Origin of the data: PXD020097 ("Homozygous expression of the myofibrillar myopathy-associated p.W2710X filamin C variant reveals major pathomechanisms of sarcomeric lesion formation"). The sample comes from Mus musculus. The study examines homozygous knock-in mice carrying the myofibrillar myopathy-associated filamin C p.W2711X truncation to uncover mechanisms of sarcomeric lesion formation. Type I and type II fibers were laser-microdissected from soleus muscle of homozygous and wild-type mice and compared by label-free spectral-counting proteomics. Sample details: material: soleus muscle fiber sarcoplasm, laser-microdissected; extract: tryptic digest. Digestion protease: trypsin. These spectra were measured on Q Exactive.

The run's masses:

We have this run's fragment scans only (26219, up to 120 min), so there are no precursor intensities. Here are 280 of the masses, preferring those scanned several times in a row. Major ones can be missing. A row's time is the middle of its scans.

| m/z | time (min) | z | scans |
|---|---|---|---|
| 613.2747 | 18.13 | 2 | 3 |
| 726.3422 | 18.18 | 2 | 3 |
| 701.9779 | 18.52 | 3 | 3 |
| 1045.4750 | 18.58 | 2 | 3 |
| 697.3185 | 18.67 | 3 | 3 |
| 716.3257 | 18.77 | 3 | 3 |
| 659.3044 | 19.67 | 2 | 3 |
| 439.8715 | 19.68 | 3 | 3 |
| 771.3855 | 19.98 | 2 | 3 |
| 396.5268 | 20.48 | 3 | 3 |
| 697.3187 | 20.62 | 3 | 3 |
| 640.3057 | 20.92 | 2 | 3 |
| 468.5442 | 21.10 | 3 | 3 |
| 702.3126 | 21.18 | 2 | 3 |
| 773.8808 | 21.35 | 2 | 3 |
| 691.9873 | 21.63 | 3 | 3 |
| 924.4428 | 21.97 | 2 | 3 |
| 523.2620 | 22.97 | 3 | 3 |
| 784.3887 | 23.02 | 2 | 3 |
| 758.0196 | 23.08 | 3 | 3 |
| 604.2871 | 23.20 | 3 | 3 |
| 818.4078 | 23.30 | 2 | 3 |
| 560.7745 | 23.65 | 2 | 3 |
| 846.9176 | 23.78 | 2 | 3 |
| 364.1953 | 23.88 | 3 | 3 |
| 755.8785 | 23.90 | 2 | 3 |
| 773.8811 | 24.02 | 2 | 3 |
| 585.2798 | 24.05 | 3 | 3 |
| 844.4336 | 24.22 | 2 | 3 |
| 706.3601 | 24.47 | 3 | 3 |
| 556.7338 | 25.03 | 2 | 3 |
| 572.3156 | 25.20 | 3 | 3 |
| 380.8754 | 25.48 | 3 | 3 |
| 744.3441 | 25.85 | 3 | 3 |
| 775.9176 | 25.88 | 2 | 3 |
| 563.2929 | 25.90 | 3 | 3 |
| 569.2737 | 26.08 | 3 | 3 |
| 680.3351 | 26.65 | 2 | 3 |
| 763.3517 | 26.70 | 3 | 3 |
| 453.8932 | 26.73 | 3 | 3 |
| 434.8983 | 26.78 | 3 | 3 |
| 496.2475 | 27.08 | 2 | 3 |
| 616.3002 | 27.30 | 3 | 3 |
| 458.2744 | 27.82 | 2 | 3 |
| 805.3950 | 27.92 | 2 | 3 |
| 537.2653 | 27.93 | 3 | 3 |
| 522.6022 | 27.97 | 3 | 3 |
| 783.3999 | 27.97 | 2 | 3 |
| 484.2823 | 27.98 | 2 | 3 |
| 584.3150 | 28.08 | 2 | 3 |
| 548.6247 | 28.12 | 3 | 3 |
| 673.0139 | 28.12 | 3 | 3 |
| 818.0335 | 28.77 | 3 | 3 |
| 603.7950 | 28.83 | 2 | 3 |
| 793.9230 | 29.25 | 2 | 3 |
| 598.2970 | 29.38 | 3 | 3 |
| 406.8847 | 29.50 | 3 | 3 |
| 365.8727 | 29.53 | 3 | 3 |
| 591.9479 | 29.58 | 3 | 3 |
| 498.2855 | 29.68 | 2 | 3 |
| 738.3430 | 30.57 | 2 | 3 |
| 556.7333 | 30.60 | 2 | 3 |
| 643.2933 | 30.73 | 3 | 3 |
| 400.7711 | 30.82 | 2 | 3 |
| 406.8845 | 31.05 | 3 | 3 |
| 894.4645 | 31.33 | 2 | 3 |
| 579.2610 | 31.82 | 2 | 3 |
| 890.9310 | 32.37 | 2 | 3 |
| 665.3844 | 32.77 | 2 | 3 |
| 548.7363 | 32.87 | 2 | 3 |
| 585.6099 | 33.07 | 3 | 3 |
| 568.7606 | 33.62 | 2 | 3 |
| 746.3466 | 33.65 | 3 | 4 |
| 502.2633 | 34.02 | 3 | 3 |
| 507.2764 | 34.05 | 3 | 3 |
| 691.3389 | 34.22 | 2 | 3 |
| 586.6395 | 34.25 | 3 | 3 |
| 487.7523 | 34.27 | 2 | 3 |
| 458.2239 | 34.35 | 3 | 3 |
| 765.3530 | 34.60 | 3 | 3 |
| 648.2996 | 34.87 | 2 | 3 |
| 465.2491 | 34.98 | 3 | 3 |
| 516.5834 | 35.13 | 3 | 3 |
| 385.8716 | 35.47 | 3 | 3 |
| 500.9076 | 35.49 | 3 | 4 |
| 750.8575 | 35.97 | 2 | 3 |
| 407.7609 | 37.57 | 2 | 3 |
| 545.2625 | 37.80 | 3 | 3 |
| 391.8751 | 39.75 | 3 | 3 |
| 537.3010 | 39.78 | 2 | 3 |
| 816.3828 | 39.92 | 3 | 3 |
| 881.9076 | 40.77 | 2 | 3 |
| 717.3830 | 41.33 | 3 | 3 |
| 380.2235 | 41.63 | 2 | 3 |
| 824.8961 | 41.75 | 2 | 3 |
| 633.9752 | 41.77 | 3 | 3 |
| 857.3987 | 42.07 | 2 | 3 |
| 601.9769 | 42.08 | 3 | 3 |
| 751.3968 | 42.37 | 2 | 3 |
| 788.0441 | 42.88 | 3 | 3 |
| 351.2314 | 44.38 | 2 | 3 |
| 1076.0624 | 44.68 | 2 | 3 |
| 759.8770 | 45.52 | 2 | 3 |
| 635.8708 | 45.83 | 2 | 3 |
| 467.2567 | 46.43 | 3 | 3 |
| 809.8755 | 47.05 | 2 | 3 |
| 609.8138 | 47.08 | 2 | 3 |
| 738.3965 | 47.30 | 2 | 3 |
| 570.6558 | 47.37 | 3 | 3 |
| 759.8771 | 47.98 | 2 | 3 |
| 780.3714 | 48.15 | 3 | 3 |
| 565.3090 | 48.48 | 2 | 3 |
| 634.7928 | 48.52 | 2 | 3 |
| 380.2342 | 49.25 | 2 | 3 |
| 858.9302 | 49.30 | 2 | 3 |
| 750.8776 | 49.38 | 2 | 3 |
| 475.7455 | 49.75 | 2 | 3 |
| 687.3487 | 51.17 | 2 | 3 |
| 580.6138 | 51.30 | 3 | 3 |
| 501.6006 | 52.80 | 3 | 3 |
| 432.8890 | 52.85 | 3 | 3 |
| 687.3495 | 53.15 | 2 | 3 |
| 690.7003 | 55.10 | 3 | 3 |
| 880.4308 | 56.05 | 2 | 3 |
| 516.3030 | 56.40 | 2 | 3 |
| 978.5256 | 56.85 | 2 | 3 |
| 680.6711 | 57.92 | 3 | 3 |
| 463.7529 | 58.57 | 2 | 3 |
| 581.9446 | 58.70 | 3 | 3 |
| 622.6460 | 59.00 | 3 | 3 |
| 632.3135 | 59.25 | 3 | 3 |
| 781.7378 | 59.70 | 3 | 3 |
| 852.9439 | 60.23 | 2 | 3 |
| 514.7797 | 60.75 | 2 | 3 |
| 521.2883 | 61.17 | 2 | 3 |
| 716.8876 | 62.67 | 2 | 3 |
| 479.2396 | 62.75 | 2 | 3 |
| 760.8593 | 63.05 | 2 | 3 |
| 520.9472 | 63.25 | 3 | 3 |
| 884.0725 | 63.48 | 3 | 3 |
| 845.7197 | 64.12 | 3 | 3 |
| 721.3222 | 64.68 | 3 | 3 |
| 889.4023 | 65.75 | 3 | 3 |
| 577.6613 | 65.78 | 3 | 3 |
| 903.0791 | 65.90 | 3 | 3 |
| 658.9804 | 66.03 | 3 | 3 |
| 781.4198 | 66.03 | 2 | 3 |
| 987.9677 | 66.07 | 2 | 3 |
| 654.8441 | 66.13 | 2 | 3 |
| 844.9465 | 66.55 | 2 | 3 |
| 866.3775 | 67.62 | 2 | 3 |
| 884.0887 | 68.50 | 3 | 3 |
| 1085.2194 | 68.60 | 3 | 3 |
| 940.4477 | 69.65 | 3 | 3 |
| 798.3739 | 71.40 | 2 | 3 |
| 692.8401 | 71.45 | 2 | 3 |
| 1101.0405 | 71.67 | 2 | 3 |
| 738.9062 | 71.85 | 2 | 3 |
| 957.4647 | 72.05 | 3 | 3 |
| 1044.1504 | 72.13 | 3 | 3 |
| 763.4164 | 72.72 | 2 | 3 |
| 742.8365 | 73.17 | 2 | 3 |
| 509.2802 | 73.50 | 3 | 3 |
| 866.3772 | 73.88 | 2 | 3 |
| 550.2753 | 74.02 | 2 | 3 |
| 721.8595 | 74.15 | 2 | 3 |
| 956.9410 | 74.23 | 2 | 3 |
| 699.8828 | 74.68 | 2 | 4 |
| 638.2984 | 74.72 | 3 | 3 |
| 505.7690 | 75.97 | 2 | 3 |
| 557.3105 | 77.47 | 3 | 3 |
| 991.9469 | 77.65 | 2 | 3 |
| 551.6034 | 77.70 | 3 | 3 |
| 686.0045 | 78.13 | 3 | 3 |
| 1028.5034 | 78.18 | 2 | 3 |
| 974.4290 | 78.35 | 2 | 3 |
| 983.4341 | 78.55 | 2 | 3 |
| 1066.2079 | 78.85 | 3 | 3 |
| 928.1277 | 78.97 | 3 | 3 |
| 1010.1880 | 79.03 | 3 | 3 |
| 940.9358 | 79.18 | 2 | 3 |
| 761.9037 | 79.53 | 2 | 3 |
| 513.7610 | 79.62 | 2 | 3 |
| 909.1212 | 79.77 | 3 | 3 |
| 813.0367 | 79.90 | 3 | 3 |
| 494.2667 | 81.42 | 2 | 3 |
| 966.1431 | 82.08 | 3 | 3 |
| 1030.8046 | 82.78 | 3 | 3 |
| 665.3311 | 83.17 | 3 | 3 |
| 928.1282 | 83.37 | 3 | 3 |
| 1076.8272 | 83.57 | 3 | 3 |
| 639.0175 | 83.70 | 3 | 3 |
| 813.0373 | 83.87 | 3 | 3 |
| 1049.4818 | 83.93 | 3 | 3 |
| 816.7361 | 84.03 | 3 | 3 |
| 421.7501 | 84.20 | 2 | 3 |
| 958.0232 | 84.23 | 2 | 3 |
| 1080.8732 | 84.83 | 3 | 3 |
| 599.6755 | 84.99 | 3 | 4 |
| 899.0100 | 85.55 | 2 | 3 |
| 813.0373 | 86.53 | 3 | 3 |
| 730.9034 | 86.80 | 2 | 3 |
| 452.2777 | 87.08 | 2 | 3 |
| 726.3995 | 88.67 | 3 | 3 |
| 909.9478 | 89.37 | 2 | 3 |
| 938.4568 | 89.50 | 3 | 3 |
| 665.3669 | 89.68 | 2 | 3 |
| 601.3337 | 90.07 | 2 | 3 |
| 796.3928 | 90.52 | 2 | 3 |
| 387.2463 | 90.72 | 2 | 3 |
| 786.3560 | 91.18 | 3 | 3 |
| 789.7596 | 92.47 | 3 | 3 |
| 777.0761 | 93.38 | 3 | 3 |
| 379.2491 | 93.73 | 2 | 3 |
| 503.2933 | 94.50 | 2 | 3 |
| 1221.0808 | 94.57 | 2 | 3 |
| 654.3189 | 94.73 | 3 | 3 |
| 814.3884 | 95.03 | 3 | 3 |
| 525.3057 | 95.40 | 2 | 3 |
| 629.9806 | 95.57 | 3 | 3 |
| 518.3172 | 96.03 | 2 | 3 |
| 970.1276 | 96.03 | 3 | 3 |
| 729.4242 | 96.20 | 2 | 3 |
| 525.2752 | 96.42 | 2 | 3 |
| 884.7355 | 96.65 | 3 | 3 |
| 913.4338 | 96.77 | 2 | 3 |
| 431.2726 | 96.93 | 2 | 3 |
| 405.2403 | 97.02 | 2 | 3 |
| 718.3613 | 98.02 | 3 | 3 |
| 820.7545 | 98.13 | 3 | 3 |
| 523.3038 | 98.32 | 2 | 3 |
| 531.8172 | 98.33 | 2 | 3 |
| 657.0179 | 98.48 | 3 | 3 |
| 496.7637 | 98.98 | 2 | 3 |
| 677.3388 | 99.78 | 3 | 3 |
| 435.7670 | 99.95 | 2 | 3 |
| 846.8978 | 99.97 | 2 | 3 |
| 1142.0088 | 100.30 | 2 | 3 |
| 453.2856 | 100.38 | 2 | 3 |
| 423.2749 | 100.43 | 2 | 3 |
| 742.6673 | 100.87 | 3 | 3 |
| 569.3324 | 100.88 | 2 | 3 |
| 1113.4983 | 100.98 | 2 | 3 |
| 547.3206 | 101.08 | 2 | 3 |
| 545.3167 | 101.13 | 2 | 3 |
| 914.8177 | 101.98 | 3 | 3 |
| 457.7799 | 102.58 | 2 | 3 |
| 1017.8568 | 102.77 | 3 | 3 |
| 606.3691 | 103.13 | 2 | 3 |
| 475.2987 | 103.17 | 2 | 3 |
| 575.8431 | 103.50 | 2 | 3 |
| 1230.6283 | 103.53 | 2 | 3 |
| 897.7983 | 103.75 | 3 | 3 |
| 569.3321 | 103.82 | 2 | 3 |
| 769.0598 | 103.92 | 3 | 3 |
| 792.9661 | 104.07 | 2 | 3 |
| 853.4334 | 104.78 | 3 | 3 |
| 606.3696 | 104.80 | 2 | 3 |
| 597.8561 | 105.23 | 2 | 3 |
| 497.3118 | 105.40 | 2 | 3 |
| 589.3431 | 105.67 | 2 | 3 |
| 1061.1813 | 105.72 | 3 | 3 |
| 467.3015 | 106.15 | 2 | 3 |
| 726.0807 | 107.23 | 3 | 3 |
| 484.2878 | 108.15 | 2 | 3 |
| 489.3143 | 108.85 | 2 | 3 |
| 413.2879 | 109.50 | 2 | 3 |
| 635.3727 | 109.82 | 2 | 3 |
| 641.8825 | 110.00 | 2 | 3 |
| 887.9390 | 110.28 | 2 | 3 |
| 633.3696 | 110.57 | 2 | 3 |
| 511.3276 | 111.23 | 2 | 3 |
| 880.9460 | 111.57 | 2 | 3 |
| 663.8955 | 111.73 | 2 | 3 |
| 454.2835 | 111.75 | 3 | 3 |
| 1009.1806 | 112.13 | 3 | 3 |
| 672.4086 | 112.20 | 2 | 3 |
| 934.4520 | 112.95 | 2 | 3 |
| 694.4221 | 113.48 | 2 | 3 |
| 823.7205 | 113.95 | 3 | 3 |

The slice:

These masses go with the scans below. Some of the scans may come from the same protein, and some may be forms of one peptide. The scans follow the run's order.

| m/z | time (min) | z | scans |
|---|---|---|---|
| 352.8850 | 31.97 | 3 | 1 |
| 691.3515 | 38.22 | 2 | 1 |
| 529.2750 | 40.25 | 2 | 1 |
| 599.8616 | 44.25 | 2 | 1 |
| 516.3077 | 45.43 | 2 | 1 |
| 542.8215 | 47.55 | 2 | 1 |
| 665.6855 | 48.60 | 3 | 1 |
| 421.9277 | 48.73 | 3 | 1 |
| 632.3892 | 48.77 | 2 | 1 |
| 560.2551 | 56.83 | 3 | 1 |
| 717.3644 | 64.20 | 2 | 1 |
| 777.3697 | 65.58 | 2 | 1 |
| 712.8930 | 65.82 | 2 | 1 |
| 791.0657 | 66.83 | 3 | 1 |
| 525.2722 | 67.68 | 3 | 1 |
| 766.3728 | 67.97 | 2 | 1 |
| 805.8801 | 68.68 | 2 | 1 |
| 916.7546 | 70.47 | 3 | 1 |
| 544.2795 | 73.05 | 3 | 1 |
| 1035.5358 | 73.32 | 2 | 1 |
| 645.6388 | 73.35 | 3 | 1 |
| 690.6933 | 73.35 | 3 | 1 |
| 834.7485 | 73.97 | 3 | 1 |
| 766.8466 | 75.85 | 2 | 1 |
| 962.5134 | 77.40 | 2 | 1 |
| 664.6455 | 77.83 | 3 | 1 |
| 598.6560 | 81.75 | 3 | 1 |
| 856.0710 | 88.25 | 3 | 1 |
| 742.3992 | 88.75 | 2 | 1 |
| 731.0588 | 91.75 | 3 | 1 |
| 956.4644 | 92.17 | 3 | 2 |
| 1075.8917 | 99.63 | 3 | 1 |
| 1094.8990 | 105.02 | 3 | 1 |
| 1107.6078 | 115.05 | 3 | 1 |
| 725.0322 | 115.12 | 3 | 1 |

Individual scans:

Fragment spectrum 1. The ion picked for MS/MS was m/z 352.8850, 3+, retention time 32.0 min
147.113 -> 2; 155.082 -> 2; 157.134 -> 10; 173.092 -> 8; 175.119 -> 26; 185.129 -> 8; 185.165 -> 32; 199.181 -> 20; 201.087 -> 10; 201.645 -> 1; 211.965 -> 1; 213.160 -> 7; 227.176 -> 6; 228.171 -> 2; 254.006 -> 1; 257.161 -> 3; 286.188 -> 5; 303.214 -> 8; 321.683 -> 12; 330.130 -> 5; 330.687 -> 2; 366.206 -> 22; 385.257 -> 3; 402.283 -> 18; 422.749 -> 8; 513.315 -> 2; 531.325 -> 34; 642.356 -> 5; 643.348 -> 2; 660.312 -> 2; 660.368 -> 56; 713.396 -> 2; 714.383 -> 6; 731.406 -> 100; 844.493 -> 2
Rank 1: VLIAEEVKR, 99%
Identified fragments: 157.134: internal IA-CO, 173.092: internal AE-CO, 175.119: y1, 185.129: internal IA, 185.165: a2, 199.181: internal LI-CO, 201.087: internal AE, 201.645: y3++, 213.160: b2, 227.176: internal LI, 228.171: internal VK, 257.161: y4-H2O++, 286.188: y2-NH3, 303.214: y2, 321.683: y5-H2O++, 330.130: internal AEE, 330.687: y5++, 366.206: y6++, 385.257: y3-NH3, 402.283: y3, 422.749: y7++, 513.315: y4-H2O, 531.325: y4, 642.356: y5-H2O, 643.348: y5-NH3, 660.368: y5, 713.396: y6-H2O, 714.383: y6-NH3, 731.406: y6, 844.493: y7

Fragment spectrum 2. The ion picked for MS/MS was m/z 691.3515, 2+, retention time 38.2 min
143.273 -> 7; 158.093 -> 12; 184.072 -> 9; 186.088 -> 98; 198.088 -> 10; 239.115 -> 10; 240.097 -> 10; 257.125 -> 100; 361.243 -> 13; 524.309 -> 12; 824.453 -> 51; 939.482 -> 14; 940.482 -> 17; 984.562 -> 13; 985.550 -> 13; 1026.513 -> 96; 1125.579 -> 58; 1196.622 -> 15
Rank 1: NAAVSDSGK(fo)YTIK, 85%; alternatively another sequence or form, 15%
Identified fragments: 158.093: a2, 186.088: b2, 239.115: b3-H2O, 240.097: b3-NH3, 257.125: b3, 361.243: y3, 524.309: y4, 824.453: y7, 939.482: y8, 1026.513: y9, 1125.579: y10, 1196.622: y11

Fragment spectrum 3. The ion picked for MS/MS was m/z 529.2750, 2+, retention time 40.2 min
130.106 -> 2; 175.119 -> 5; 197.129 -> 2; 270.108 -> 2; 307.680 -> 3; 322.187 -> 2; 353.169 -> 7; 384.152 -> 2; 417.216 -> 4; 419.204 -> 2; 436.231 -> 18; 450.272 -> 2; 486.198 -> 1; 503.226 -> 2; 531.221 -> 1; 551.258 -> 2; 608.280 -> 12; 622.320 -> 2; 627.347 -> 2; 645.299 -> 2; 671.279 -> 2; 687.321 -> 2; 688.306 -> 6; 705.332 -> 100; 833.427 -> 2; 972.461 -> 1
Rank 1: (pyro)-QLKPGDNFR, 99%
Identified fragments: 175.119: y1, 197.129: a2, 270.108: internal PGD, 322.187: y2, 353.169: y6++, 384.152: internal PGDN, 417.216: y7++, 419.204: y3-NH3, 436.231: y3, 450.272: b4, 531.221: internal PGDNF, 551.258: y4, 608.280: y5, 622.320: b6, 687.321: y6-H2O, 688.306: y6-NH3, 705.332: y6, 833.427: y7

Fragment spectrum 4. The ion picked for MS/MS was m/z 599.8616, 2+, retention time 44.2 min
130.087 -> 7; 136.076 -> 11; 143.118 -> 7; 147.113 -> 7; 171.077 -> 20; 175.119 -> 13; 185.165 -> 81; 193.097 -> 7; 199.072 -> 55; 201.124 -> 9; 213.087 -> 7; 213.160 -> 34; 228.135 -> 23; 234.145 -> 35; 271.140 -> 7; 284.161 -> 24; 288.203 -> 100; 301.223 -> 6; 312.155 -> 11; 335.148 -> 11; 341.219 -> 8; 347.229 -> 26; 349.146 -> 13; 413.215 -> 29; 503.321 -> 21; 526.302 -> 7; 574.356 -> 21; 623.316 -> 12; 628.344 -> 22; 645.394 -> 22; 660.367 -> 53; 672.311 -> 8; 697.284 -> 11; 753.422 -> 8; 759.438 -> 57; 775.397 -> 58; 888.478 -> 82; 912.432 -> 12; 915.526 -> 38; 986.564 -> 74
Rank 1: VLAK(fo)NAAGVISK, 90%
Identified fragments: 130.087: y1-NH3, 147.113: y1, 185.165: a2, 201.124: internal IS, 213.160: b2, 228.135: internal AK(fo), 234.145: y2, 271.140: internal K(fo)N, 341.219: internal LAK(fo), 347.229: y3, 413.215: internal AK(fo)NA, 503.321: y5, 574.356: y6, 645.394: y7, 753.422: b8, 759.438: y8, 915.526: y9, 986.564: y10

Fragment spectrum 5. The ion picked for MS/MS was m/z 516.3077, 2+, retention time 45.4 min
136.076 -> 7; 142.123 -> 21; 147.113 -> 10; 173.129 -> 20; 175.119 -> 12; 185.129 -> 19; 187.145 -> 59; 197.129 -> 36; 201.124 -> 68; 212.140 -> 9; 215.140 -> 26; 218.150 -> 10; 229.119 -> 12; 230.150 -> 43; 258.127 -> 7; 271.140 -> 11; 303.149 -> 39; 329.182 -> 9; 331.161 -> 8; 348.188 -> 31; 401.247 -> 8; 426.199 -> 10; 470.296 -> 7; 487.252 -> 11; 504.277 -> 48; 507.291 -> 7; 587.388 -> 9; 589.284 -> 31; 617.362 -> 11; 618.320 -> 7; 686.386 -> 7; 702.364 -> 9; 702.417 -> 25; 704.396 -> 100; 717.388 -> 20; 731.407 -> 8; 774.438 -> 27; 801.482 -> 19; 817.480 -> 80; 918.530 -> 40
Rank 1: ITLSIK(fo)NSK, 90%
Identified fragments: 147.113: y1, 173.129: internal LS-CO, 187.145: a2, 197.129: b2-H2O, 201.124: internal LS, 215.140: b2, 271.140: internal K(fo)N, 331.161: y3-NH3, 348.188: y3, 470.296: internal LSIK(fo), 487.252: y4-NH3, 504.277: y4, 617.362: y5, 686.386: y6-H2O, 704.396: y6, 817.480: y7, 918.530: y8

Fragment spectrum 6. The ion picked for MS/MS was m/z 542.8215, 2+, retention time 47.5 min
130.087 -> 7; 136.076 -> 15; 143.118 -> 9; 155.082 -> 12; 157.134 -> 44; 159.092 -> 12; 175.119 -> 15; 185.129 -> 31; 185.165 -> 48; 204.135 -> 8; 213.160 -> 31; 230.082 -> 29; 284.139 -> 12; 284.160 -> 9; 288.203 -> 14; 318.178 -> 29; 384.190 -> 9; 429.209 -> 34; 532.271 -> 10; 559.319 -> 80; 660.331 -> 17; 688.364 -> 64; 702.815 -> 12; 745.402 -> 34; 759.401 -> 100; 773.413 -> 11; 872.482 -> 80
Compared with scan 1, this peptide measures about 28.00 Da heavier. Recurring here: that scan's b2 and y1. Shifted by that mass: scan 1's y4 to 559.319, y5 to 688.364, y6 to 759.401, y7 to 872.482.
Rank 1: VLIAEEVK(fo)R, 90%
Identified fragments: 157.134: internal IA-CO, 175.119: y1, 185.129: internal IA, 185.165: a2, 213.160: b2, 559.319: y4, 688.364: y5, 759.401: y6, 872.482: y7

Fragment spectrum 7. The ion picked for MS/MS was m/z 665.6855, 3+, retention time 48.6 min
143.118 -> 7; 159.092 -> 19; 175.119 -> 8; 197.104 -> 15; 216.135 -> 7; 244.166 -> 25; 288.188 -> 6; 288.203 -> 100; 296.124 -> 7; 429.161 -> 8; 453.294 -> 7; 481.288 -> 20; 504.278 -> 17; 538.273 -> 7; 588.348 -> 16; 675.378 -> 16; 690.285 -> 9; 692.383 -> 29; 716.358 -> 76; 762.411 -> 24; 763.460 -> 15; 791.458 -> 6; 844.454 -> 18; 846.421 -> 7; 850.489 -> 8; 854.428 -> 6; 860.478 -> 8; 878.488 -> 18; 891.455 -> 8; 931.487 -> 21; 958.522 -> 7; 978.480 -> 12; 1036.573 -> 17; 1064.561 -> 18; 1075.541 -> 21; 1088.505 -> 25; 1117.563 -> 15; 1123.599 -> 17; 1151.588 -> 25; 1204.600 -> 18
Rank 1: no reliable match

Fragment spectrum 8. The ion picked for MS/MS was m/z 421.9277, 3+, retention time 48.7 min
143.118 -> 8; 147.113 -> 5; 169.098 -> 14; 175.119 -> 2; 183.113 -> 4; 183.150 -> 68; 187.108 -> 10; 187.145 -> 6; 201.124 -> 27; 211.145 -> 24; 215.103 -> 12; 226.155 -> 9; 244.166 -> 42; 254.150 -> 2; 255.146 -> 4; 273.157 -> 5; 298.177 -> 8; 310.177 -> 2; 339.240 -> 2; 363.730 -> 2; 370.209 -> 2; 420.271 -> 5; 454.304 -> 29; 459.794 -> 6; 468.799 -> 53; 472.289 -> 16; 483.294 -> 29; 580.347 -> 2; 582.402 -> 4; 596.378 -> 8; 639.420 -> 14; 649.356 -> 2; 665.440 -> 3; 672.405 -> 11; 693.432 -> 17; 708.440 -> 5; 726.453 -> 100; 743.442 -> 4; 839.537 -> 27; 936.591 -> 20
Rank 1: VDIPISGKPLPK, 99%
Identified fragments: 147.113: y1, 183.113: internal IS-H2O, 183.150: internal IP-CO, 187.108: a2, 201.124: internal IS, 211.145: internal IP, 215.103: b2, 226.155: y2-H2O, 244.166: y2, 255.146: internal SGK-H2O, 273.157: internal SGK, 298.177: internal PIS, 310.177: b3-H2O, 339.240: y3-H2O, 363.730: y7++, 370.209: internal SGKP, 420.271: y8++, 454.304: y4, 459.794: y9-H2O++, 468.799: y9++, 483.294: internal PISGK, 580.347: internal PISGKP, 582.402: y5, 639.420: y6, 708.440: y7-H2O, 726.453: y7, 839.537: y8, 936.591: y9

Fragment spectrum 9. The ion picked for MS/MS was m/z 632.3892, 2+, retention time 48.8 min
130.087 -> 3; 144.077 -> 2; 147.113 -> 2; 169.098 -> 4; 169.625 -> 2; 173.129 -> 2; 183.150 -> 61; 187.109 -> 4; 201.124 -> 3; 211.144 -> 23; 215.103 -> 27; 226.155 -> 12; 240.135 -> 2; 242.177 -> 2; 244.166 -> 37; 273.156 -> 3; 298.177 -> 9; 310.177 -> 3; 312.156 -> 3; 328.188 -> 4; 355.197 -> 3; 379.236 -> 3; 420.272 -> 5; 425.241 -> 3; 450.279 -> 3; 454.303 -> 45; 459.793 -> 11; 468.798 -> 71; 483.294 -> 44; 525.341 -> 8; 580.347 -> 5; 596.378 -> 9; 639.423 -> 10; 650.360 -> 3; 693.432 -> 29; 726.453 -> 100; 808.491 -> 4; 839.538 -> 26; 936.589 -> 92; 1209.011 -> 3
The same neutral mass as scan 8, in a different charge state and at about the same time. Recurring here: scan 8's y2, y4, y6, y7, y8, y8++, y9 and y9++.
Rank 1: VDIPISGKPLPK, 99%
Identified fragments: 130.087: y1-NH3, 147.113: y1, 173.129: internal IS-CO, 183.150: internal IP-CO, 187.109: a2, 201.124: internal IS, 211.144: internal IP, 215.103: b2, 226.155: y2-H2O, 244.166: y2, 273.156: internal SGK, 298.177: internal PIS, 310.177: b3-H2O, 328.188: b3, 355.197: internal PISG, 420.272: y8++, 425.241: b4, 454.303: y4, 459.793: y9-H2O++, 468.798: y9++, 483.294: internal PISGK, 525.341: y10++, 580.347: internal PISGKP, 639.423: y6, 726.453: y7, 839.538: y8, 936.589: y9

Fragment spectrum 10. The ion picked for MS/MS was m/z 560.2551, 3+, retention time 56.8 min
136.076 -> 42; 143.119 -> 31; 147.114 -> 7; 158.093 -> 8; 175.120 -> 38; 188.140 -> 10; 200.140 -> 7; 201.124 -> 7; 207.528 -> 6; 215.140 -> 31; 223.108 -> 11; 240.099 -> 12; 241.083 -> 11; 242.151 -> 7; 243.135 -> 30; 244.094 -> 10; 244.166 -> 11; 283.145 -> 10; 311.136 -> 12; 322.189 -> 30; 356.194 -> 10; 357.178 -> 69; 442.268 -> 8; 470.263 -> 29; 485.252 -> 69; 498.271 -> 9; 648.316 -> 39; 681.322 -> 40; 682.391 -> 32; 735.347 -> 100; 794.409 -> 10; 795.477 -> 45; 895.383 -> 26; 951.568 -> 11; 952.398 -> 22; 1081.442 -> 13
Rank 1: IENLQEGC(cam)SYYFR, 95%
Identified fragments: 136.076: immonium Y, 158.093: y1-NH3, 175.120: y1, 215.140: a2, 242.151: internal LQ, 243.135: b2, 244.094: internal EN, 322.189: y2, 356.194: internal NLQ, 357.178: b3, 442.268: a4, 470.263: b4, 485.252: y3, 648.316: y4, 735.347: y5, 895.383: y6, 952.398: y7, 1081.442: y8

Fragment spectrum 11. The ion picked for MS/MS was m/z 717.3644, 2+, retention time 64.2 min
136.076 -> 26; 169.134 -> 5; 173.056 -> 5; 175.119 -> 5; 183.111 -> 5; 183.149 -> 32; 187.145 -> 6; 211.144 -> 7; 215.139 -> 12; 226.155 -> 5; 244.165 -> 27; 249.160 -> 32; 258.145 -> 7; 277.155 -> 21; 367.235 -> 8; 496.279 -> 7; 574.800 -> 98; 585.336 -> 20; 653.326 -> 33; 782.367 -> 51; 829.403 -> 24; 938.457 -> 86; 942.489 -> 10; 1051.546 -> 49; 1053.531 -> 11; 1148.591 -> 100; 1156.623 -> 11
Rank 1: DGLPLK(fo)ESEYVR, 90%
Identified fragments: 136.076: immonium Y, 173.056: b2, 175.119: y1, 183.149: internal LP-CO, 211.144: internal LP, 258.145: a3, 367.235: internal PLK(fo), 496.279: b5, 574.800: y9++, 653.326: y5, 782.367: y6, 938.457: y7, 1051.546: y8, 1148.591: y9

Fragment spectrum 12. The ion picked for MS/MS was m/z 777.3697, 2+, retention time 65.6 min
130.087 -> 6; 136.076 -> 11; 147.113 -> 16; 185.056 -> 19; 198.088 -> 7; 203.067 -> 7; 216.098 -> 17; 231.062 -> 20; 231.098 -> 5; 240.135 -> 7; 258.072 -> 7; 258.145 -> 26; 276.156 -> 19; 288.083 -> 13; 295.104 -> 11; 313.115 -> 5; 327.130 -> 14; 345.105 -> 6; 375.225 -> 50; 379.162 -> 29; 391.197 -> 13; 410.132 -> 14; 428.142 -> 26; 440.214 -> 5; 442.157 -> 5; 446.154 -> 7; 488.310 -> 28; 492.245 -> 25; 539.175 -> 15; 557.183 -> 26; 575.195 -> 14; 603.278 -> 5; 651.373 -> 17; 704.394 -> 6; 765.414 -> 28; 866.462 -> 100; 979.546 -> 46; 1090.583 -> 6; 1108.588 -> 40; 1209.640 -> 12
Rank 1: DDGGTEITNYIVEK, 99%
Identified fragments: 130.087: y1-NH3, 136.076: immonium Y, 147.113: y1, 198.088: internal TN-H2O, 203.067: a2, 216.098: internal TN, 231.062: b2, 231.098: internal TE, 258.145: y2-H2O, 276.156: y2, 288.083: b3, 345.105: b4, 375.225: y3, 379.162: internal TNY, 391.197: internal NYI, 428.142: b5-H2O, 446.154: b5, 488.310: y4, 492.245: internal ITNY, 557.183: b6-H2O, 575.195: b6, 651.373: y5, 765.414: y6, 866.462: y7, 979.546: y8, 1090.583: y9-H2O, 1108.588: y9, 1209.640: y10

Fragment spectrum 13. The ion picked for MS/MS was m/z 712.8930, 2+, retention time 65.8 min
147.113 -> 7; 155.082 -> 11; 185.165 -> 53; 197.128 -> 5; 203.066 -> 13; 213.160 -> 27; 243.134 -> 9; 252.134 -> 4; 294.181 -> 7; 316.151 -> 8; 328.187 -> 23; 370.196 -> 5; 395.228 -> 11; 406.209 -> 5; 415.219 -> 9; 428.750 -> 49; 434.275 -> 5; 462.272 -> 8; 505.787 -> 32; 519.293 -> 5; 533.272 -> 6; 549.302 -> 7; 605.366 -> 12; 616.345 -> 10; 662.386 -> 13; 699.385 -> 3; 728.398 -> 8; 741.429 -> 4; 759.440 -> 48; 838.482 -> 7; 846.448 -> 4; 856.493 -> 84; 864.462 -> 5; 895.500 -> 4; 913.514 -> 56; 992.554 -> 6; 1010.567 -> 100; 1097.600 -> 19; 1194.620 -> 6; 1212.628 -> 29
Rank 1: VLDSPGPPGPITFK, 99%
Identified fragments: 147.113: y1, 155.082: internal PG, 185.165: a2, 203.066: internal DS, 213.160: b2, 252.134: internal PGP, 294.181: y2, 316.151: internal LDS, 328.187: b3, 395.228: y3, 406.209: internal PGPPG, 415.219: b4, 428.750: y8++, 462.272: internal PPGPI, 505.787: y10++, 549.302: y11++, 605.366: y5, 662.386: y6, 741.429: y7-H2O, 759.440: y7, 838.482: y8-H2O, 856.493: y8, 895.500: y9-H2O, 913.514: y9, 992.554: y10-H2O, 1010.567: y10, 1097.600: y11, 1194.620: y12-H2O, 1212.628: y12

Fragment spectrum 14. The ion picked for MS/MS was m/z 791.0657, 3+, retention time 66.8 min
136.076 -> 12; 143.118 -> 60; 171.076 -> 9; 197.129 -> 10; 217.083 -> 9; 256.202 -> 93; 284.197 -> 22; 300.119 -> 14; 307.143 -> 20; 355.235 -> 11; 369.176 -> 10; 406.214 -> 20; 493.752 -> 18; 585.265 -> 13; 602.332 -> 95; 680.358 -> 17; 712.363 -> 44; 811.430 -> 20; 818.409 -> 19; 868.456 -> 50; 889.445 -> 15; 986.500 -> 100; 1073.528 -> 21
Rank 1: (cam)-IIAQNDVGLSETSPASEPVVC(cam)K, 75%; alternatively another sequence or form, 25%
Identified fragments: 143.118: a1, 197.129: internal PV, 217.083: internal SE, 256.202: a2, 284.197: b2, 307.143: y2, 355.235: b3, 406.214: y3, 493.752: y9++, 602.332: y5, 712.363: b6, 811.430: b7, 818.409: y7, 868.456: b8, 889.445: y8, 986.500: y9, 1073.528: y10

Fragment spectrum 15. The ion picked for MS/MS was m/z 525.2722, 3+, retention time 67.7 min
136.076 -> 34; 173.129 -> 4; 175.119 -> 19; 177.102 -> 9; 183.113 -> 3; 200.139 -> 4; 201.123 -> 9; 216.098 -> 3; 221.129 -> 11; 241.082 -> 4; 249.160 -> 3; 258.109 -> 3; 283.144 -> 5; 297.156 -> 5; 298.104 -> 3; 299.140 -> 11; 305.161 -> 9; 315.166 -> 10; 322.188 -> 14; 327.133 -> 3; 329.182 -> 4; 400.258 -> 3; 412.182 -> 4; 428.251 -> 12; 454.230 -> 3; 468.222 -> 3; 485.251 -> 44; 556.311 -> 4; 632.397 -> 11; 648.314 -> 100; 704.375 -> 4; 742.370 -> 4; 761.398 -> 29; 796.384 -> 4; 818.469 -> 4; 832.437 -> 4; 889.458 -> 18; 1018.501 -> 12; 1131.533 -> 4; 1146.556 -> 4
Rank 1: VTNLQEGAIYYFR, 99%
Identified fragments: 136.076: immonium Y, 173.129: a2, 175.119: y1, 183.113: b2-H2O, 201.123: b2, 216.098: internal TN, 258.109: internal QE, 297.156: b3-H2O, 299.140: internal YY-CO, 305.161: y2-NH3, 315.166: b3, 322.188: y2, 327.133: internal YY, 329.182: internal TNL, 400.258: a4, 428.251: b4, 468.222: y3-NH3, 485.251: y3, 556.311: b5, 648.314: y4, 742.370: b7, 761.398: y5, 796.384: b8-NH3, 832.437: y6, 889.458: y7, 1018.501: y8, 1146.556: y9

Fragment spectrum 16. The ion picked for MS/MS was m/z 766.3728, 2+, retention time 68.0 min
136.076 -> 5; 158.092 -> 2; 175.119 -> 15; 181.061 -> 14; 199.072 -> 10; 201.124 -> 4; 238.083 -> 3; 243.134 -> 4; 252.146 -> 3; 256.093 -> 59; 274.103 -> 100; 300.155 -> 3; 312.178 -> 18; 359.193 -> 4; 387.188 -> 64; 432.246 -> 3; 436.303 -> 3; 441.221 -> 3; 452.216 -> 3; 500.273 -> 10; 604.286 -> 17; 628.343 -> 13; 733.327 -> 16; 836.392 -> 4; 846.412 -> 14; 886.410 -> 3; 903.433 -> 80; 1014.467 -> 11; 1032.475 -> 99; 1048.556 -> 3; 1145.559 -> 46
Rank 1: (fo)-STGLIEGLEYEHR, 90%
Identified fragments: 136.076: immonium Y, 158.092: y1-NH3, 175.119: y1, 199.072: b2-H2O, 243.134: internal IE, 256.093: b3-H2O, 274.103: b3, 300.155: internal IEG, 312.178: y2, 359.193: a4, 387.188: b4, 441.221: y3, 452.216: y7++, 500.273: b5, 604.286: y4, 733.327: y5, 846.412: y6, 886.410: y7-NH3, 903.433: y7, 1014.467: y8-H2O, 1032.475: y8, 1145.559: y9

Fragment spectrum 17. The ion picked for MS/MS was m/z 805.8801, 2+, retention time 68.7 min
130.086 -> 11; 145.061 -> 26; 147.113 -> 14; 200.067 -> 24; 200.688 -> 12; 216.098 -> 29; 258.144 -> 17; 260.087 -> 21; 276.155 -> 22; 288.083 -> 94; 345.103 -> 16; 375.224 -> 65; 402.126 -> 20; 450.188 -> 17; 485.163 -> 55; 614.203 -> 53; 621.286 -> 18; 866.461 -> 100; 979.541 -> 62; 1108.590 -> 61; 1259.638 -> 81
Relative to scan 12, the neutral mass is about 57.02 Da heavier. Shared peaks include scan 12's y1, y2, y3, y7, y8 and y9. Moved by the same mass: scan 12's b2 to 288.083, b3 to 345.103, b4 to 402.126.
Rank 1: (cam)-DDGGTEITNYIVEK, 70%; alternatively another sequence or form, 30%
Identified fragments: 130.086: y1-NH3, 145.061: a1, 147.113: y1, 216.098: internal TN, 258.144: y2-H2O, 260.087: a2, 276.155: y2, 288.083: b2, 345.103: b3, 375.224: y3, 402.126: b4, 485.163: b5-H2O, 614.203: b6-H2O, 866.461: y7, 979.541: y8, 1108.590: y9

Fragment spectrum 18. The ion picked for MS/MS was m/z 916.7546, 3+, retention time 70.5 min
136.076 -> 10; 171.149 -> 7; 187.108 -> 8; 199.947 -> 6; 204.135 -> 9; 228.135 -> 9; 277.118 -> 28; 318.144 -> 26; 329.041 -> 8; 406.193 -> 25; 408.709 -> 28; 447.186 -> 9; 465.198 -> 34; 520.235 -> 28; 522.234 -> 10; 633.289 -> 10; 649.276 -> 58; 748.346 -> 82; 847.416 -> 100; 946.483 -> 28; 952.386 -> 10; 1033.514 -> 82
Rank 1: STFEISSVQASDEGNYSVVVENSDGK, 90%
Identified fragments: 136.076: immonium Y, 187.108: y2-NH3, 204.135: y2, 228.135: internal VQ, 277.118: internal FE, 318.144: b3-H2O, 406.193: y4, 447.186: b4-H2O, 465.198: b4, 520.235: y5, 649.276: y6, 748.346: y7, 847.416: y8, 946.483: y9, 1033.514: y10

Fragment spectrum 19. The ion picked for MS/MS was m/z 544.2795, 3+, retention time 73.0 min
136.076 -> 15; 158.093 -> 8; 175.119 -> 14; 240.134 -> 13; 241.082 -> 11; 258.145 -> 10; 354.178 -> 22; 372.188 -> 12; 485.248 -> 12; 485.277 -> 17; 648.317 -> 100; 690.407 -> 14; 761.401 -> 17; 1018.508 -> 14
Relative to scan 15, the neutral mass is about 57.02 Da heavier. Recurring here: scan 15's y1, y3, y4, y5 and y8. Shifted by that mass: scan 15's b2 to 258.145, b3 to 372.188, b4 to 485.277.
Rank 1: (cam)-VTNLQEGAIYYFR, 75%; alternatively another sequence or form, 25%
Identified fragments: 136.076: immonium Y, 158.093: y1-NH3, 175.119: y1, 240.134: b2-H2O, 258.145: b2, 354.178: b3-H2O, 372.188: b3, 485.248: y3, 485.277: b4, 648.317: y4, 761.401: y5, 1018.508: y8

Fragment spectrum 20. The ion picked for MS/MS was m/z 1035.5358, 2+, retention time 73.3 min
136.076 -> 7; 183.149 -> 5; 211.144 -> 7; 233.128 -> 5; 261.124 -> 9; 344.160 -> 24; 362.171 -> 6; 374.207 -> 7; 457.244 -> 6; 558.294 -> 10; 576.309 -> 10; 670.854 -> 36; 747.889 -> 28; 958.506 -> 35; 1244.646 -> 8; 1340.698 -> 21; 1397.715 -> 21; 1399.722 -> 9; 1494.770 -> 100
Rank 1: LPYTTPGPPSTPWVSNVTR, 90%
Identified fragments: 136.076: immonium Y, 183.149: a2, 211.144: b2, 233.128: internal PY-CO, 261.124: internal PY, 344.160: internal PYT-H2O, 362.171: internal PYT, 374.207: b3, 457.244: b4-H2O, 558.294: b5-H2O, 576.309: b5, 670.854: y12++, 747.889: y14++, 958.506: y8, 1340.698: y12, 1397.715: y13, 1494.770: b14

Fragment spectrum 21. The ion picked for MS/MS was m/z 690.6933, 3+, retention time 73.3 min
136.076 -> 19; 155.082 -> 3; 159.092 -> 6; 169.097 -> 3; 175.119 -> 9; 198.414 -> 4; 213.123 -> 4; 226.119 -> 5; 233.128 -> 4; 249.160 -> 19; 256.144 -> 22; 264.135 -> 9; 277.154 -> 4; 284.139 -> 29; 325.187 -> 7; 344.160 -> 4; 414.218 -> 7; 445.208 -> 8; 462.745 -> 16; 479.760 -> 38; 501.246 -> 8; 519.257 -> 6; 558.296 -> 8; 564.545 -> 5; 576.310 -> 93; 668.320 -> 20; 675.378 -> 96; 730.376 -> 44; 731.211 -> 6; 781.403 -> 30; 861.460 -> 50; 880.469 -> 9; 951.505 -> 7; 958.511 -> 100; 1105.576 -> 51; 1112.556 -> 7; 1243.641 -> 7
Rank 1: LPYTTPGPPSTPWVSNVTR, 90%
Identified fragments: 136.076: immonium Y, 155.082: internal PG, 159.092: immonium W, 175.119: y1, 256.144: internal PW-CO, 284.139: internal PW, 479.760: y8++, 558.296: b5-H2O, 675.378: y6, 730.376: b7, 861.460: y7, 958.511: y8, 1112.556: b11, 1243.641: y11

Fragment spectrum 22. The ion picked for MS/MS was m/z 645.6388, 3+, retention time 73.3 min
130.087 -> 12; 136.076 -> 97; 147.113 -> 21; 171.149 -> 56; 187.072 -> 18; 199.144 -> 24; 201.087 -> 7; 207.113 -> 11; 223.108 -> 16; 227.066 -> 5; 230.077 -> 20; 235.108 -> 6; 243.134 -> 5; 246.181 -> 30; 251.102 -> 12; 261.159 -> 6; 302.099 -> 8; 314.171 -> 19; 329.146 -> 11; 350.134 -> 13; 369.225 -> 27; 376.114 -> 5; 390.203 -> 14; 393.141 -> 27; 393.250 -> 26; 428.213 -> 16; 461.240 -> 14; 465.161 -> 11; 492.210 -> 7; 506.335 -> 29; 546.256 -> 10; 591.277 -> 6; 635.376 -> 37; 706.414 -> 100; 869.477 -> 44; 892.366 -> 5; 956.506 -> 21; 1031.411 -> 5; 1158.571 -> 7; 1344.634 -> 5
Rank 1: VVNDYGEDSSYAELFVK, 99%
Identified fragments: 130.087: y1-NH3, 136.076: immonium Y, 147.113: y1, 171.149: a2, 187.072: internal GE, 199.144: b2, 201.087: internal AE, 207.113: internal YA-CO, 223.108: internal SY-CO, 230.077: internal ND, 235.108: internal YA, 243.134: internal EL, 246.181: y2, 251.102: internal SY, 261.159: internal LF, 302.099: internal GED, 314.171: internal AEL, 329.146: internal VND, 350.134: internal YGE, 390.203: internal ELF, 393.141: internal NDY, 393.250: y3, 428.213: b4, 461.240: internal AELF, 465.161: internal DYGE, 492.210: internal VNDY, 506.335: y4, 591.277: b5, 635.376: y5, 706.414: y6, 869.477: y7, 892.366: b8, 956.506: y8, 1158.571: y10, 1344.634: y12

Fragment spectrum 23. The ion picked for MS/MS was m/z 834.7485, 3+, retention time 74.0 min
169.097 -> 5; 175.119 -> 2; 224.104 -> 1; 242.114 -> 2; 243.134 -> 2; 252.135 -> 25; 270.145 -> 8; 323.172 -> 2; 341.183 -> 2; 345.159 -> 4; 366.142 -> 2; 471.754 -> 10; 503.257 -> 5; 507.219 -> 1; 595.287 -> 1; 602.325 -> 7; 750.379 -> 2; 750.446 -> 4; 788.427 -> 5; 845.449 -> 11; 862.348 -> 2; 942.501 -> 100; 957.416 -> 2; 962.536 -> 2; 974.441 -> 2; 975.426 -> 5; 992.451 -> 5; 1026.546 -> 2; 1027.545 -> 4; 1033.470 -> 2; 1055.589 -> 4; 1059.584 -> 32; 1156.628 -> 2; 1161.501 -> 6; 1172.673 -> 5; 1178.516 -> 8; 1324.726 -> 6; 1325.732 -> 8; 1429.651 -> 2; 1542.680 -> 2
Rank 1: IC(cam)AFNTEGVGEPATIPGSVVAQER, 90%
Identified fragments: 169.097: internal PA, 175.119: y1, 224.104: internal PGS-H2O, 242.114: internal PGS, 252.135: y4++, 270.145: internal PAT, 341.183: internal PGSV, 345.159: b3, 471.754: y9++, 503.257: y4, 602.325: y5, 788.427: y7, 845.449: y8, 942.501: y9, 974.441: b9-H2O, 975.426: b9-NH3, 992.451: b9, 1055.589: y10, 1156.628: y11, 1178.516: b11, 1324.726: y13, 1325.732: y13 iso1, 1429.651: b14-H2O

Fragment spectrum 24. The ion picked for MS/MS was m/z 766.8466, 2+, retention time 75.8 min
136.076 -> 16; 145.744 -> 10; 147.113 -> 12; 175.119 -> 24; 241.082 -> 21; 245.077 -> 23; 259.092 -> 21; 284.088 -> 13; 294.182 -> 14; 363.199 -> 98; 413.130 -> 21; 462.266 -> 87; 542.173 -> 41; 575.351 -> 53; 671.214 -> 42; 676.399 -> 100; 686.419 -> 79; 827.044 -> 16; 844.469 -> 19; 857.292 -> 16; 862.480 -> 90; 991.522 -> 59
Rank 1: (pyro)-QGDEEEWTIVSTR, 99%
Identified fragments: 175.119: y1, 241.082: internal EE-H2O, 245.077: internal DE, 259.092: internal EE, 284.088: b3, 363.199: y3, 413.130: b4, 462.266: y4, 542.173: b5, 575.351: y5, 671.214: b6, 676.399: y6, 844.469: y7-H2O, 857.292: b7, 862.480: y7, 991.522: y8

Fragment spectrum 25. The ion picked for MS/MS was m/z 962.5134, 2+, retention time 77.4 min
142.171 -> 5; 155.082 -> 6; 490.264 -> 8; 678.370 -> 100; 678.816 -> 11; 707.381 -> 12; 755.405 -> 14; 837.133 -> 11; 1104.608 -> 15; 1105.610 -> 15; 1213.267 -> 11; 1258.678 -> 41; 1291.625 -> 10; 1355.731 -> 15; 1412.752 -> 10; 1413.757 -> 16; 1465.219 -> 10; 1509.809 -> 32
Rank 1: VLDSPGPPGPITFK(fo)DVTR, 40%; alternatively another sequence or form, 60%
Identified fragments: 155.082: internal PG, 490.264: y4, 678.370: y12++, 755.405: y14++, 1104.608: y9, 1105.610: y9 iso1, 1258.678: y11, 1355.731: y12, 1412.752: y13, 1413.757: y13 iso1, 1509.809: y14

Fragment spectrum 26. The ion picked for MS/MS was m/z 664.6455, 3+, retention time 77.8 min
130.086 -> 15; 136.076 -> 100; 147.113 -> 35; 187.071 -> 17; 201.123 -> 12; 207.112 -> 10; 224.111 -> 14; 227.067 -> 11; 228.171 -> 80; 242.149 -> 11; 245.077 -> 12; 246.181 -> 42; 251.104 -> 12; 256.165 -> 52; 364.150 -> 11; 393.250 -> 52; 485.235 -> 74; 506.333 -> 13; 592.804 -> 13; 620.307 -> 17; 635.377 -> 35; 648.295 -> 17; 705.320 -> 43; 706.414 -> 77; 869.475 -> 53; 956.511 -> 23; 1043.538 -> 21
Against scan 22, this peptide measures about 57.02 Da heavier. The peaks in common include scan 22's y1, y2, y3, y4, y5, y6, y7 and y8. Shifted by that mass: that scan's b2 to 256.165, b4 to 485.235, b5 to 648.295.
Rank 1: (cam)-VVNDYGEDSSYAELFVK, 75%; alternatively another sequence or form, 25%
Identified fragments: 130.086: y1-NH3, 136.076: immonium Y, 147.113: y1, 187.071: internal GE, 227.067: internal ED-H2O, 228.171: a2, 245.077: internal ED, 246.181: y2, 251.104: internal SY, 256.165: b2, 364.150: internal YAE, 393.250: y3, 485.235: b4, 506.333: y4, 620.307: a5, 635.377: y5, 648.295: b5, 705.320: b6, 706.414: y6, 869.475: y7, 956.511: y8, 1043.538: y9

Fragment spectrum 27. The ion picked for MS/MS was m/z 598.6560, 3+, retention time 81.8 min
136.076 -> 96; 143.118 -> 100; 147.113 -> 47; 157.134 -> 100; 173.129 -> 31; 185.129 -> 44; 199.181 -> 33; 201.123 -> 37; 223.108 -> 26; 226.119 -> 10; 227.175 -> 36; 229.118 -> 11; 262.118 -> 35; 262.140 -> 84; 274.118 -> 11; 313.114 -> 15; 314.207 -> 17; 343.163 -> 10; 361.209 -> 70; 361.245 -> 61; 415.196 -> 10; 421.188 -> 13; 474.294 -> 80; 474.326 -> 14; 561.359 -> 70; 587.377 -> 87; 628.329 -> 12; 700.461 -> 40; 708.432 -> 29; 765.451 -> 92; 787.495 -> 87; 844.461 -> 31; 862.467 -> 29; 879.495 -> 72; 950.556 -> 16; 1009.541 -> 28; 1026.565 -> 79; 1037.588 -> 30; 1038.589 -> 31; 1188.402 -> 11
Rank 1: AIIDNTESYSLLIVDK, 99%
Identified fragments: 136.076: immonium Y, 147.113: y1, 157.134: a2, 173.129: internal SL-CO, 185.129: b2, 199.181: internal II-CO, 201.123: internal SL, 227.175: internal II, 229.118: internal ID, 262.140: y2, 314.207: internal SLL, 343.163: internal IDN, 361.209: y3, 474.294: y4, 587.377: y5, 628.329: b6, 700.461: y6, 787.495: y7, 950.556: y8, 1037.588: y9, 1038.589: y9 iso1

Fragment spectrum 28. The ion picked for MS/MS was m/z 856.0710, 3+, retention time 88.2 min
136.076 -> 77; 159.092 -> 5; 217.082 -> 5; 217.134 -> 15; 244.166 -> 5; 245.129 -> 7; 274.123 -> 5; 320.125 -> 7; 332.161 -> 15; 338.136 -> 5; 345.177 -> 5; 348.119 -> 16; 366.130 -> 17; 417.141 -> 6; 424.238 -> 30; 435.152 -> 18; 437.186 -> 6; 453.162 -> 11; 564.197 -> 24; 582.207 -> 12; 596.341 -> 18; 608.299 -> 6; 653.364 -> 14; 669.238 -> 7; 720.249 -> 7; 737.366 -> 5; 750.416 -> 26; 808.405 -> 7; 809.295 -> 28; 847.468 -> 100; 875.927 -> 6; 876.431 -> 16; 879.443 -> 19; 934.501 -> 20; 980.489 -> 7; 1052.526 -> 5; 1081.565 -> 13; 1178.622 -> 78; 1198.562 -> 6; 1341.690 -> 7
Rank 1: (fo)-SSYSESSAVVAEYPFSPPGPPGTPK, 85%; alternatively another sequence or form, 15%
Identified fragments: 136.076: immonium Y, 217.082: internal SE, 217.134: internal PF-CO, 244.166: y2, 245.129: internal PF, 332.161: internal PFS, 338.136: a3, 345.177: internal SSAV, 348.119: b3-H2O, 366.130: b3, 424.238: y9++, 435.152: b4-H2O, 453.162: b4, 564.197: b5-H2O, 582.207: b5, 596.341: y6, 653.364: y7, 669.238: b6, 750.416: y8, 809.295: b8-H2O, 847.468: y9, 934.501: y10, 1081.565: y11, 1178.622: y12, 1341.690: y13

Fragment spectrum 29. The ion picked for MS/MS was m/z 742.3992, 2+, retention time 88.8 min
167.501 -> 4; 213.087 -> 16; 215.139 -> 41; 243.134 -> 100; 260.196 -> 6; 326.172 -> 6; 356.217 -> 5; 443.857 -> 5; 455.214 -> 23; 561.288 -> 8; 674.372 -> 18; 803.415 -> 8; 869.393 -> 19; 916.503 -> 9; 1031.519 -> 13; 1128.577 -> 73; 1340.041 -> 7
Rank 1: LEIPDLELADDLK, 99%
Identified fragments: 213.087: internal PD, 215.139: a2, 243.134: b2, 260.196: y2, 326.172: internal IPD, 356.217: b3, 455.214: internal EIPD, 561.288: y5, 674.372: y6, 803.415: y7, 916.503: y8, 1031.519: y9, 1128.577: y10

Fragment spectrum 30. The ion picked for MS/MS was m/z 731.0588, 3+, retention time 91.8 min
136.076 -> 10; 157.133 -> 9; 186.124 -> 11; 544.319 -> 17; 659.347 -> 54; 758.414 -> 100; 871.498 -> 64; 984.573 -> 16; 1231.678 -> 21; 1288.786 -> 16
Rank 1: AIIDNTESYSLLIVDK(fo)VNR, 40%; alternatively another sequence or form, 60%
Identified fragments: 136.076: immonium Y, 157.133: a2, 544.319: y4, 659.347: y5, 758.414: y6, 871.498: y7, 984.573: y8

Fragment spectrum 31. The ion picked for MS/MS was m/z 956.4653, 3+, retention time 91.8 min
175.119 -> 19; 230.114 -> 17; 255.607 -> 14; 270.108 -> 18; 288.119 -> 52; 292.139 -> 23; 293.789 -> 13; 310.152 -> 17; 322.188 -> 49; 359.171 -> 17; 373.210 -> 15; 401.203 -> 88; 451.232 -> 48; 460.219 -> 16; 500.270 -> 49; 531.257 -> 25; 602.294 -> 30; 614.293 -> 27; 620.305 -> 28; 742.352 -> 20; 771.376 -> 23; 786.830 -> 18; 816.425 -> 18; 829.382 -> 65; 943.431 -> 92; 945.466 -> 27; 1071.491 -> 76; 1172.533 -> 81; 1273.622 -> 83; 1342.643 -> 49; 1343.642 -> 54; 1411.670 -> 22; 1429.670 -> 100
Rank 1: ASFTNVIETQFTVSGLTQNSQYEFR, 99%
Identified fragments: 175.119: y1, 230.114: internal TQ, 322.188: y2, 451.232: y3, 602.294: b6-H2O, 614.293: y4, 620.305: b6, 742.352: y5, 829.382: y6, 943.431: y7, 945.466: b9-H2O, 1071.491: y8, 1172.533: y9, 1342.643: y11, 1343.642: y11 iso1, 1411.670: y12-H2O, 1429.670: y12

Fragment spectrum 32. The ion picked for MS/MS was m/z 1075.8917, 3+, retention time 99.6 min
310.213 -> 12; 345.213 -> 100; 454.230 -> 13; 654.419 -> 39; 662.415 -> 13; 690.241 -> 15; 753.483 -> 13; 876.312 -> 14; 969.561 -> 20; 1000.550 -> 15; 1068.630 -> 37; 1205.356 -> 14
Rank 1: VLPENIYGIGEPC(cam)ETSDAVLVSEVPLVPTK, 60%; alternatively another sequence or form, 40%
Identified fragments: 310.213: b3, 345.213: y3, 454.230: internal LPEN, 654.419: y6, 690.241: internal PC(cam)ETSD, 753.483: y7, 969.561: y9, 1068.630: y10

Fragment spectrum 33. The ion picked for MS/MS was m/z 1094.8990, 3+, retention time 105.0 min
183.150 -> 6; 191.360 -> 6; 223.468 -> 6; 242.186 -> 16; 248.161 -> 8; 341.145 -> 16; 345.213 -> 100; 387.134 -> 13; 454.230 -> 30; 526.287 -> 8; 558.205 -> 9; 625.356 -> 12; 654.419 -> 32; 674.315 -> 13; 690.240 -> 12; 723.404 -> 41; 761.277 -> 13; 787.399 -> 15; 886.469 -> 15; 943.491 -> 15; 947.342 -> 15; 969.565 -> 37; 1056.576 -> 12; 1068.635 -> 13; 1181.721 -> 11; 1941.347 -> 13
Rank 1: (cam)-VLPENIYGIGEPC(cam)ETSDAVLVSEVPLVPTK, 40%; alternatively another sequence or form, 60%
Identified fragments: 242.186: a2, 248.161: y2, 341.145: internal PEN, 345.213: y3, 387.134: internal EPC(cam), 454.230: internal LPEN, 654.419: y6, 674.315: internal PENIYG, 690.240: internal PC(cam)ETSD, 723.404: b6, 886.469: b7, 943.491: b8, 969.565: y9, 1056.576: b9, 1068.635: y10, 1181.721: y11

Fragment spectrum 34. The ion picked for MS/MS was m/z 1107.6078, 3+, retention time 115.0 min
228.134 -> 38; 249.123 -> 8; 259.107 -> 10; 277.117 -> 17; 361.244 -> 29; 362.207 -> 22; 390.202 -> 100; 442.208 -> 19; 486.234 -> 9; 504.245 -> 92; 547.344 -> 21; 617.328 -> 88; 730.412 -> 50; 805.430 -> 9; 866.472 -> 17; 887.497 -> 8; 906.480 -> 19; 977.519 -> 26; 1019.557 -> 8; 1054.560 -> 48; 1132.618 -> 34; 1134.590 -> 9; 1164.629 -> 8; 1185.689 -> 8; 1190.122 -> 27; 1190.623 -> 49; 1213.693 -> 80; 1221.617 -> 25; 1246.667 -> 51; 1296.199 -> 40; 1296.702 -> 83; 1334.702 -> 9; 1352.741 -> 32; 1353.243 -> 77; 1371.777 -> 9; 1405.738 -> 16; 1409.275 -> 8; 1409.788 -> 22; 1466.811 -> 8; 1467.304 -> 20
Rank 1: (fo)-TFINIIVLDRPGPPTGPVAISDITEESVTLK, 80%; alternatively T(fo)FINIIVLDRPGPPTGPVAISDITEESVTLK, 5%
The doubt is over which residue is modified.
Identified fragments (first sequence): 228.134: internal IN, 249.123: a2, 259.107: b2-H2O, 277.117: b2, 361.244: y3, 362.207: a3, 390.202: b3, 486.234: b4-H2O, 504.245: b4, 547.344: y5, 617.328: b5, 730.412: b6, 805.430: y7, 906.480: y8, 977.519: y19++, 1019.557: y9, 1054.560: y21++, 1132.618: y22++, 1134.590: y10, 1190.122: y23++, 1190.623: y23++ iso1, 1213.693: b10, 1221.617: y11, 1246.667: y24++, 1296.199: y25++, 1296.702: y25++ iso1, 1334.702: y12, 1352.741: y26++, 1353.243: y26++ iso1, 1405.738: y13, 1409.275: y27++, 1409.788: y27++ iso1

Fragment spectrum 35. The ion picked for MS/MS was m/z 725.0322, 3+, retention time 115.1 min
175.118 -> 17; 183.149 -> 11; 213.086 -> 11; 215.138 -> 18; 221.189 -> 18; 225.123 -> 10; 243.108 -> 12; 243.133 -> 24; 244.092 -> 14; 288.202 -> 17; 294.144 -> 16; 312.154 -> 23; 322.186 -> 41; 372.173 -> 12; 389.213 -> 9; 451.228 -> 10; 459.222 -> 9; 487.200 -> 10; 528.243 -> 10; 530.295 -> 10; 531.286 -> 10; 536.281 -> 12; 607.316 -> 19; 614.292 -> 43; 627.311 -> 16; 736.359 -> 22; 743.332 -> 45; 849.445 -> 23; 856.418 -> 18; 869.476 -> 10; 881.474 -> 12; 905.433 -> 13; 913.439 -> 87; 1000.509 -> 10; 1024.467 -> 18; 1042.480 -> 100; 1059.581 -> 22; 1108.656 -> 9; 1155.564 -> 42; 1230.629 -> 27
Rank 1: ETVFSVQNLIEGLEYEFR, 99%
Identified fragments: 175.118: y1, 213.086: b2-H2O, 215.138: internal IE-CO, 225.123: internal IE-H2O, 243.108: internal QN, 243.133: internal IE, 312.154: b3-H2O, 322.186: y2, 372.173: y5++, 451.228: y3, 459.222: b4-H2O, 614.292: y4, 743.332: y5, 856.418: y6, 905.433: b8, 913.439: y7, 1000.509: b9-H2O, 1024.467: y8-H2O, 1042.480: y8, 1155.564: y9

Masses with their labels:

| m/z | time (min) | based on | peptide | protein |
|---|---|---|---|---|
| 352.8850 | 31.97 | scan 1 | VLIAEEVKR | Ttn |
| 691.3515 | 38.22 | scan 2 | NAAVSDSGK(fo)YTIK | Ttn |
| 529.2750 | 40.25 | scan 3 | (pyro)-QLKPGDNFR | Ttn |
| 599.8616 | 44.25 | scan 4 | VLAK(fo)NAAGVISK | Ttn |
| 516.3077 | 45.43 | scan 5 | ITLSIK(fo)NSK | Ttn |
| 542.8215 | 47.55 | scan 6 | VLIAEEVK(fo)R | Ttn |
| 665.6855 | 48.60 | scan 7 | no label | - |
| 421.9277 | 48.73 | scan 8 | VDIPISGKPLPK | Ttn |
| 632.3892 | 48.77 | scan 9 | VDIPISGKPLPK | Ttn |
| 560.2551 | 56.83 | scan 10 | IENLQEGC(cam)SYYFR | Ttn |
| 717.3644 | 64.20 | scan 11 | DGLPLK(fo)ESEYVR | Ttn |
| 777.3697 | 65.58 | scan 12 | DDGGTEITNYIVEK | Ttn |
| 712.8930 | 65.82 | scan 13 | VLDSPGPPGPITFK | Ttn |
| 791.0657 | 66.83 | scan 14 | (cam)-IIAQNDVGLSETSPASEPVVC(cam)K (uncertain) | Ttn, if the peptide is right |
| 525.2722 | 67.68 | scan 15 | VTNLQEGAIYYFR | Ttn |
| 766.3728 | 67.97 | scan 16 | (fo)-STGLIEGLEYEHR | Ttn |
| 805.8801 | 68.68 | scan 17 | (cam)-DDGGTEITNYIVEK (uncertain) | Ttn, if the peptide is right |
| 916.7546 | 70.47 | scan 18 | STFEISSVQASDEGNYSVVVENSDGK | Ttn |
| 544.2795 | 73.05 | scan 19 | (cam)-VTNLQEGAIYYFR (uncertain) | Ttn, if the peptide is right |
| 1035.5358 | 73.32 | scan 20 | LPYTTPGPPSTPWVSNVTR | Ttn |
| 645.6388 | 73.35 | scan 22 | VVNDYGEDSSYAELFVK | Ttn |
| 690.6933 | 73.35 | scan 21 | LPYTTPGPPSTPWVSNVTR | Ttn |
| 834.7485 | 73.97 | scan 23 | IC(cam)AFNTEGVGEPATIPGSVVAQER | Ttn |
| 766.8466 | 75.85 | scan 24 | (pyro)-QGDEEEWTIVSTR | Ttn |
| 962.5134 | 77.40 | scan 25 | VLDSPGPPGPITFK(fo)DVTR (only a guess) | Ttn, if the peptide is right |
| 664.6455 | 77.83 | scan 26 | (cam)-VVNDYGEDSSYAELFVK (uncertain) | Ttn, if the peptide is right |
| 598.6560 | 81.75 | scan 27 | AIIDNTESYSLLIVDK | Ttn |
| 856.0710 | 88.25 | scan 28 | (fo)-SSYSESSAVVAEYPFSPPGPPGTPK | Ttn |
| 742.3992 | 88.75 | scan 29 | LEIPDLELADDLK | Ttn |
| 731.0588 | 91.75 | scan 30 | AIIDNTESYSLLIVDK(fo)VNR (only a guess) | Ttn, if the peptide is right |
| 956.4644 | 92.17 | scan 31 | ASFTNVIETQFTVSGLTQNSQYEFR | Ttn |
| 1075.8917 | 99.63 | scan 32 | VLPENIYGIGEPC(cam)ETSDAVLVSEVPLVPTK (uncertain) | Ttn, if the peptide is right |
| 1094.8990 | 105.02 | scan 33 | (cam)-VLPENIYGIGEPC(cam)ETSDAVLVSEVPLVPTK (only a guess) | Ttn, if the peptide is right |
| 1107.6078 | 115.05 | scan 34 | (fo)-TFINIIVLDRPGPPTGPVAISDITEESVTLK (site uncertain) | Ttn |
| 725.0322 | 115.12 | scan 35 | ETVFSVQNLIEGLEYEFR | Ttn |

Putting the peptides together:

- Scans 1, 2, 3, 4, 5, 6, 8, 9, 10, 11, 12, 13, 15, 16, 18, 20, 21, 22, 23, 24, 27, 28, 29, 31, 34 and 35: 23 peptides of Titin (Ttn, A2ASS6). These scans cover residues 26867-26890, 27048-27060, 27359-27383, 28127-28139, 28285-28296, 28349-28379, 28454-28472, 28606-28630, 28996-29008, 29389-29400, 29408-29416, 30234-30247, 30556-30569, 30805-30816, 31230-31242, 31280-31295, 31782-31794, 32670-32687, 33186-33194, 33432-33448, 34405-34430, 34791-34799 and 34984-34996 of its 35213 residues. Scans 14, 17, 19, 25, 26, 30, 32 and 33 may belong here too.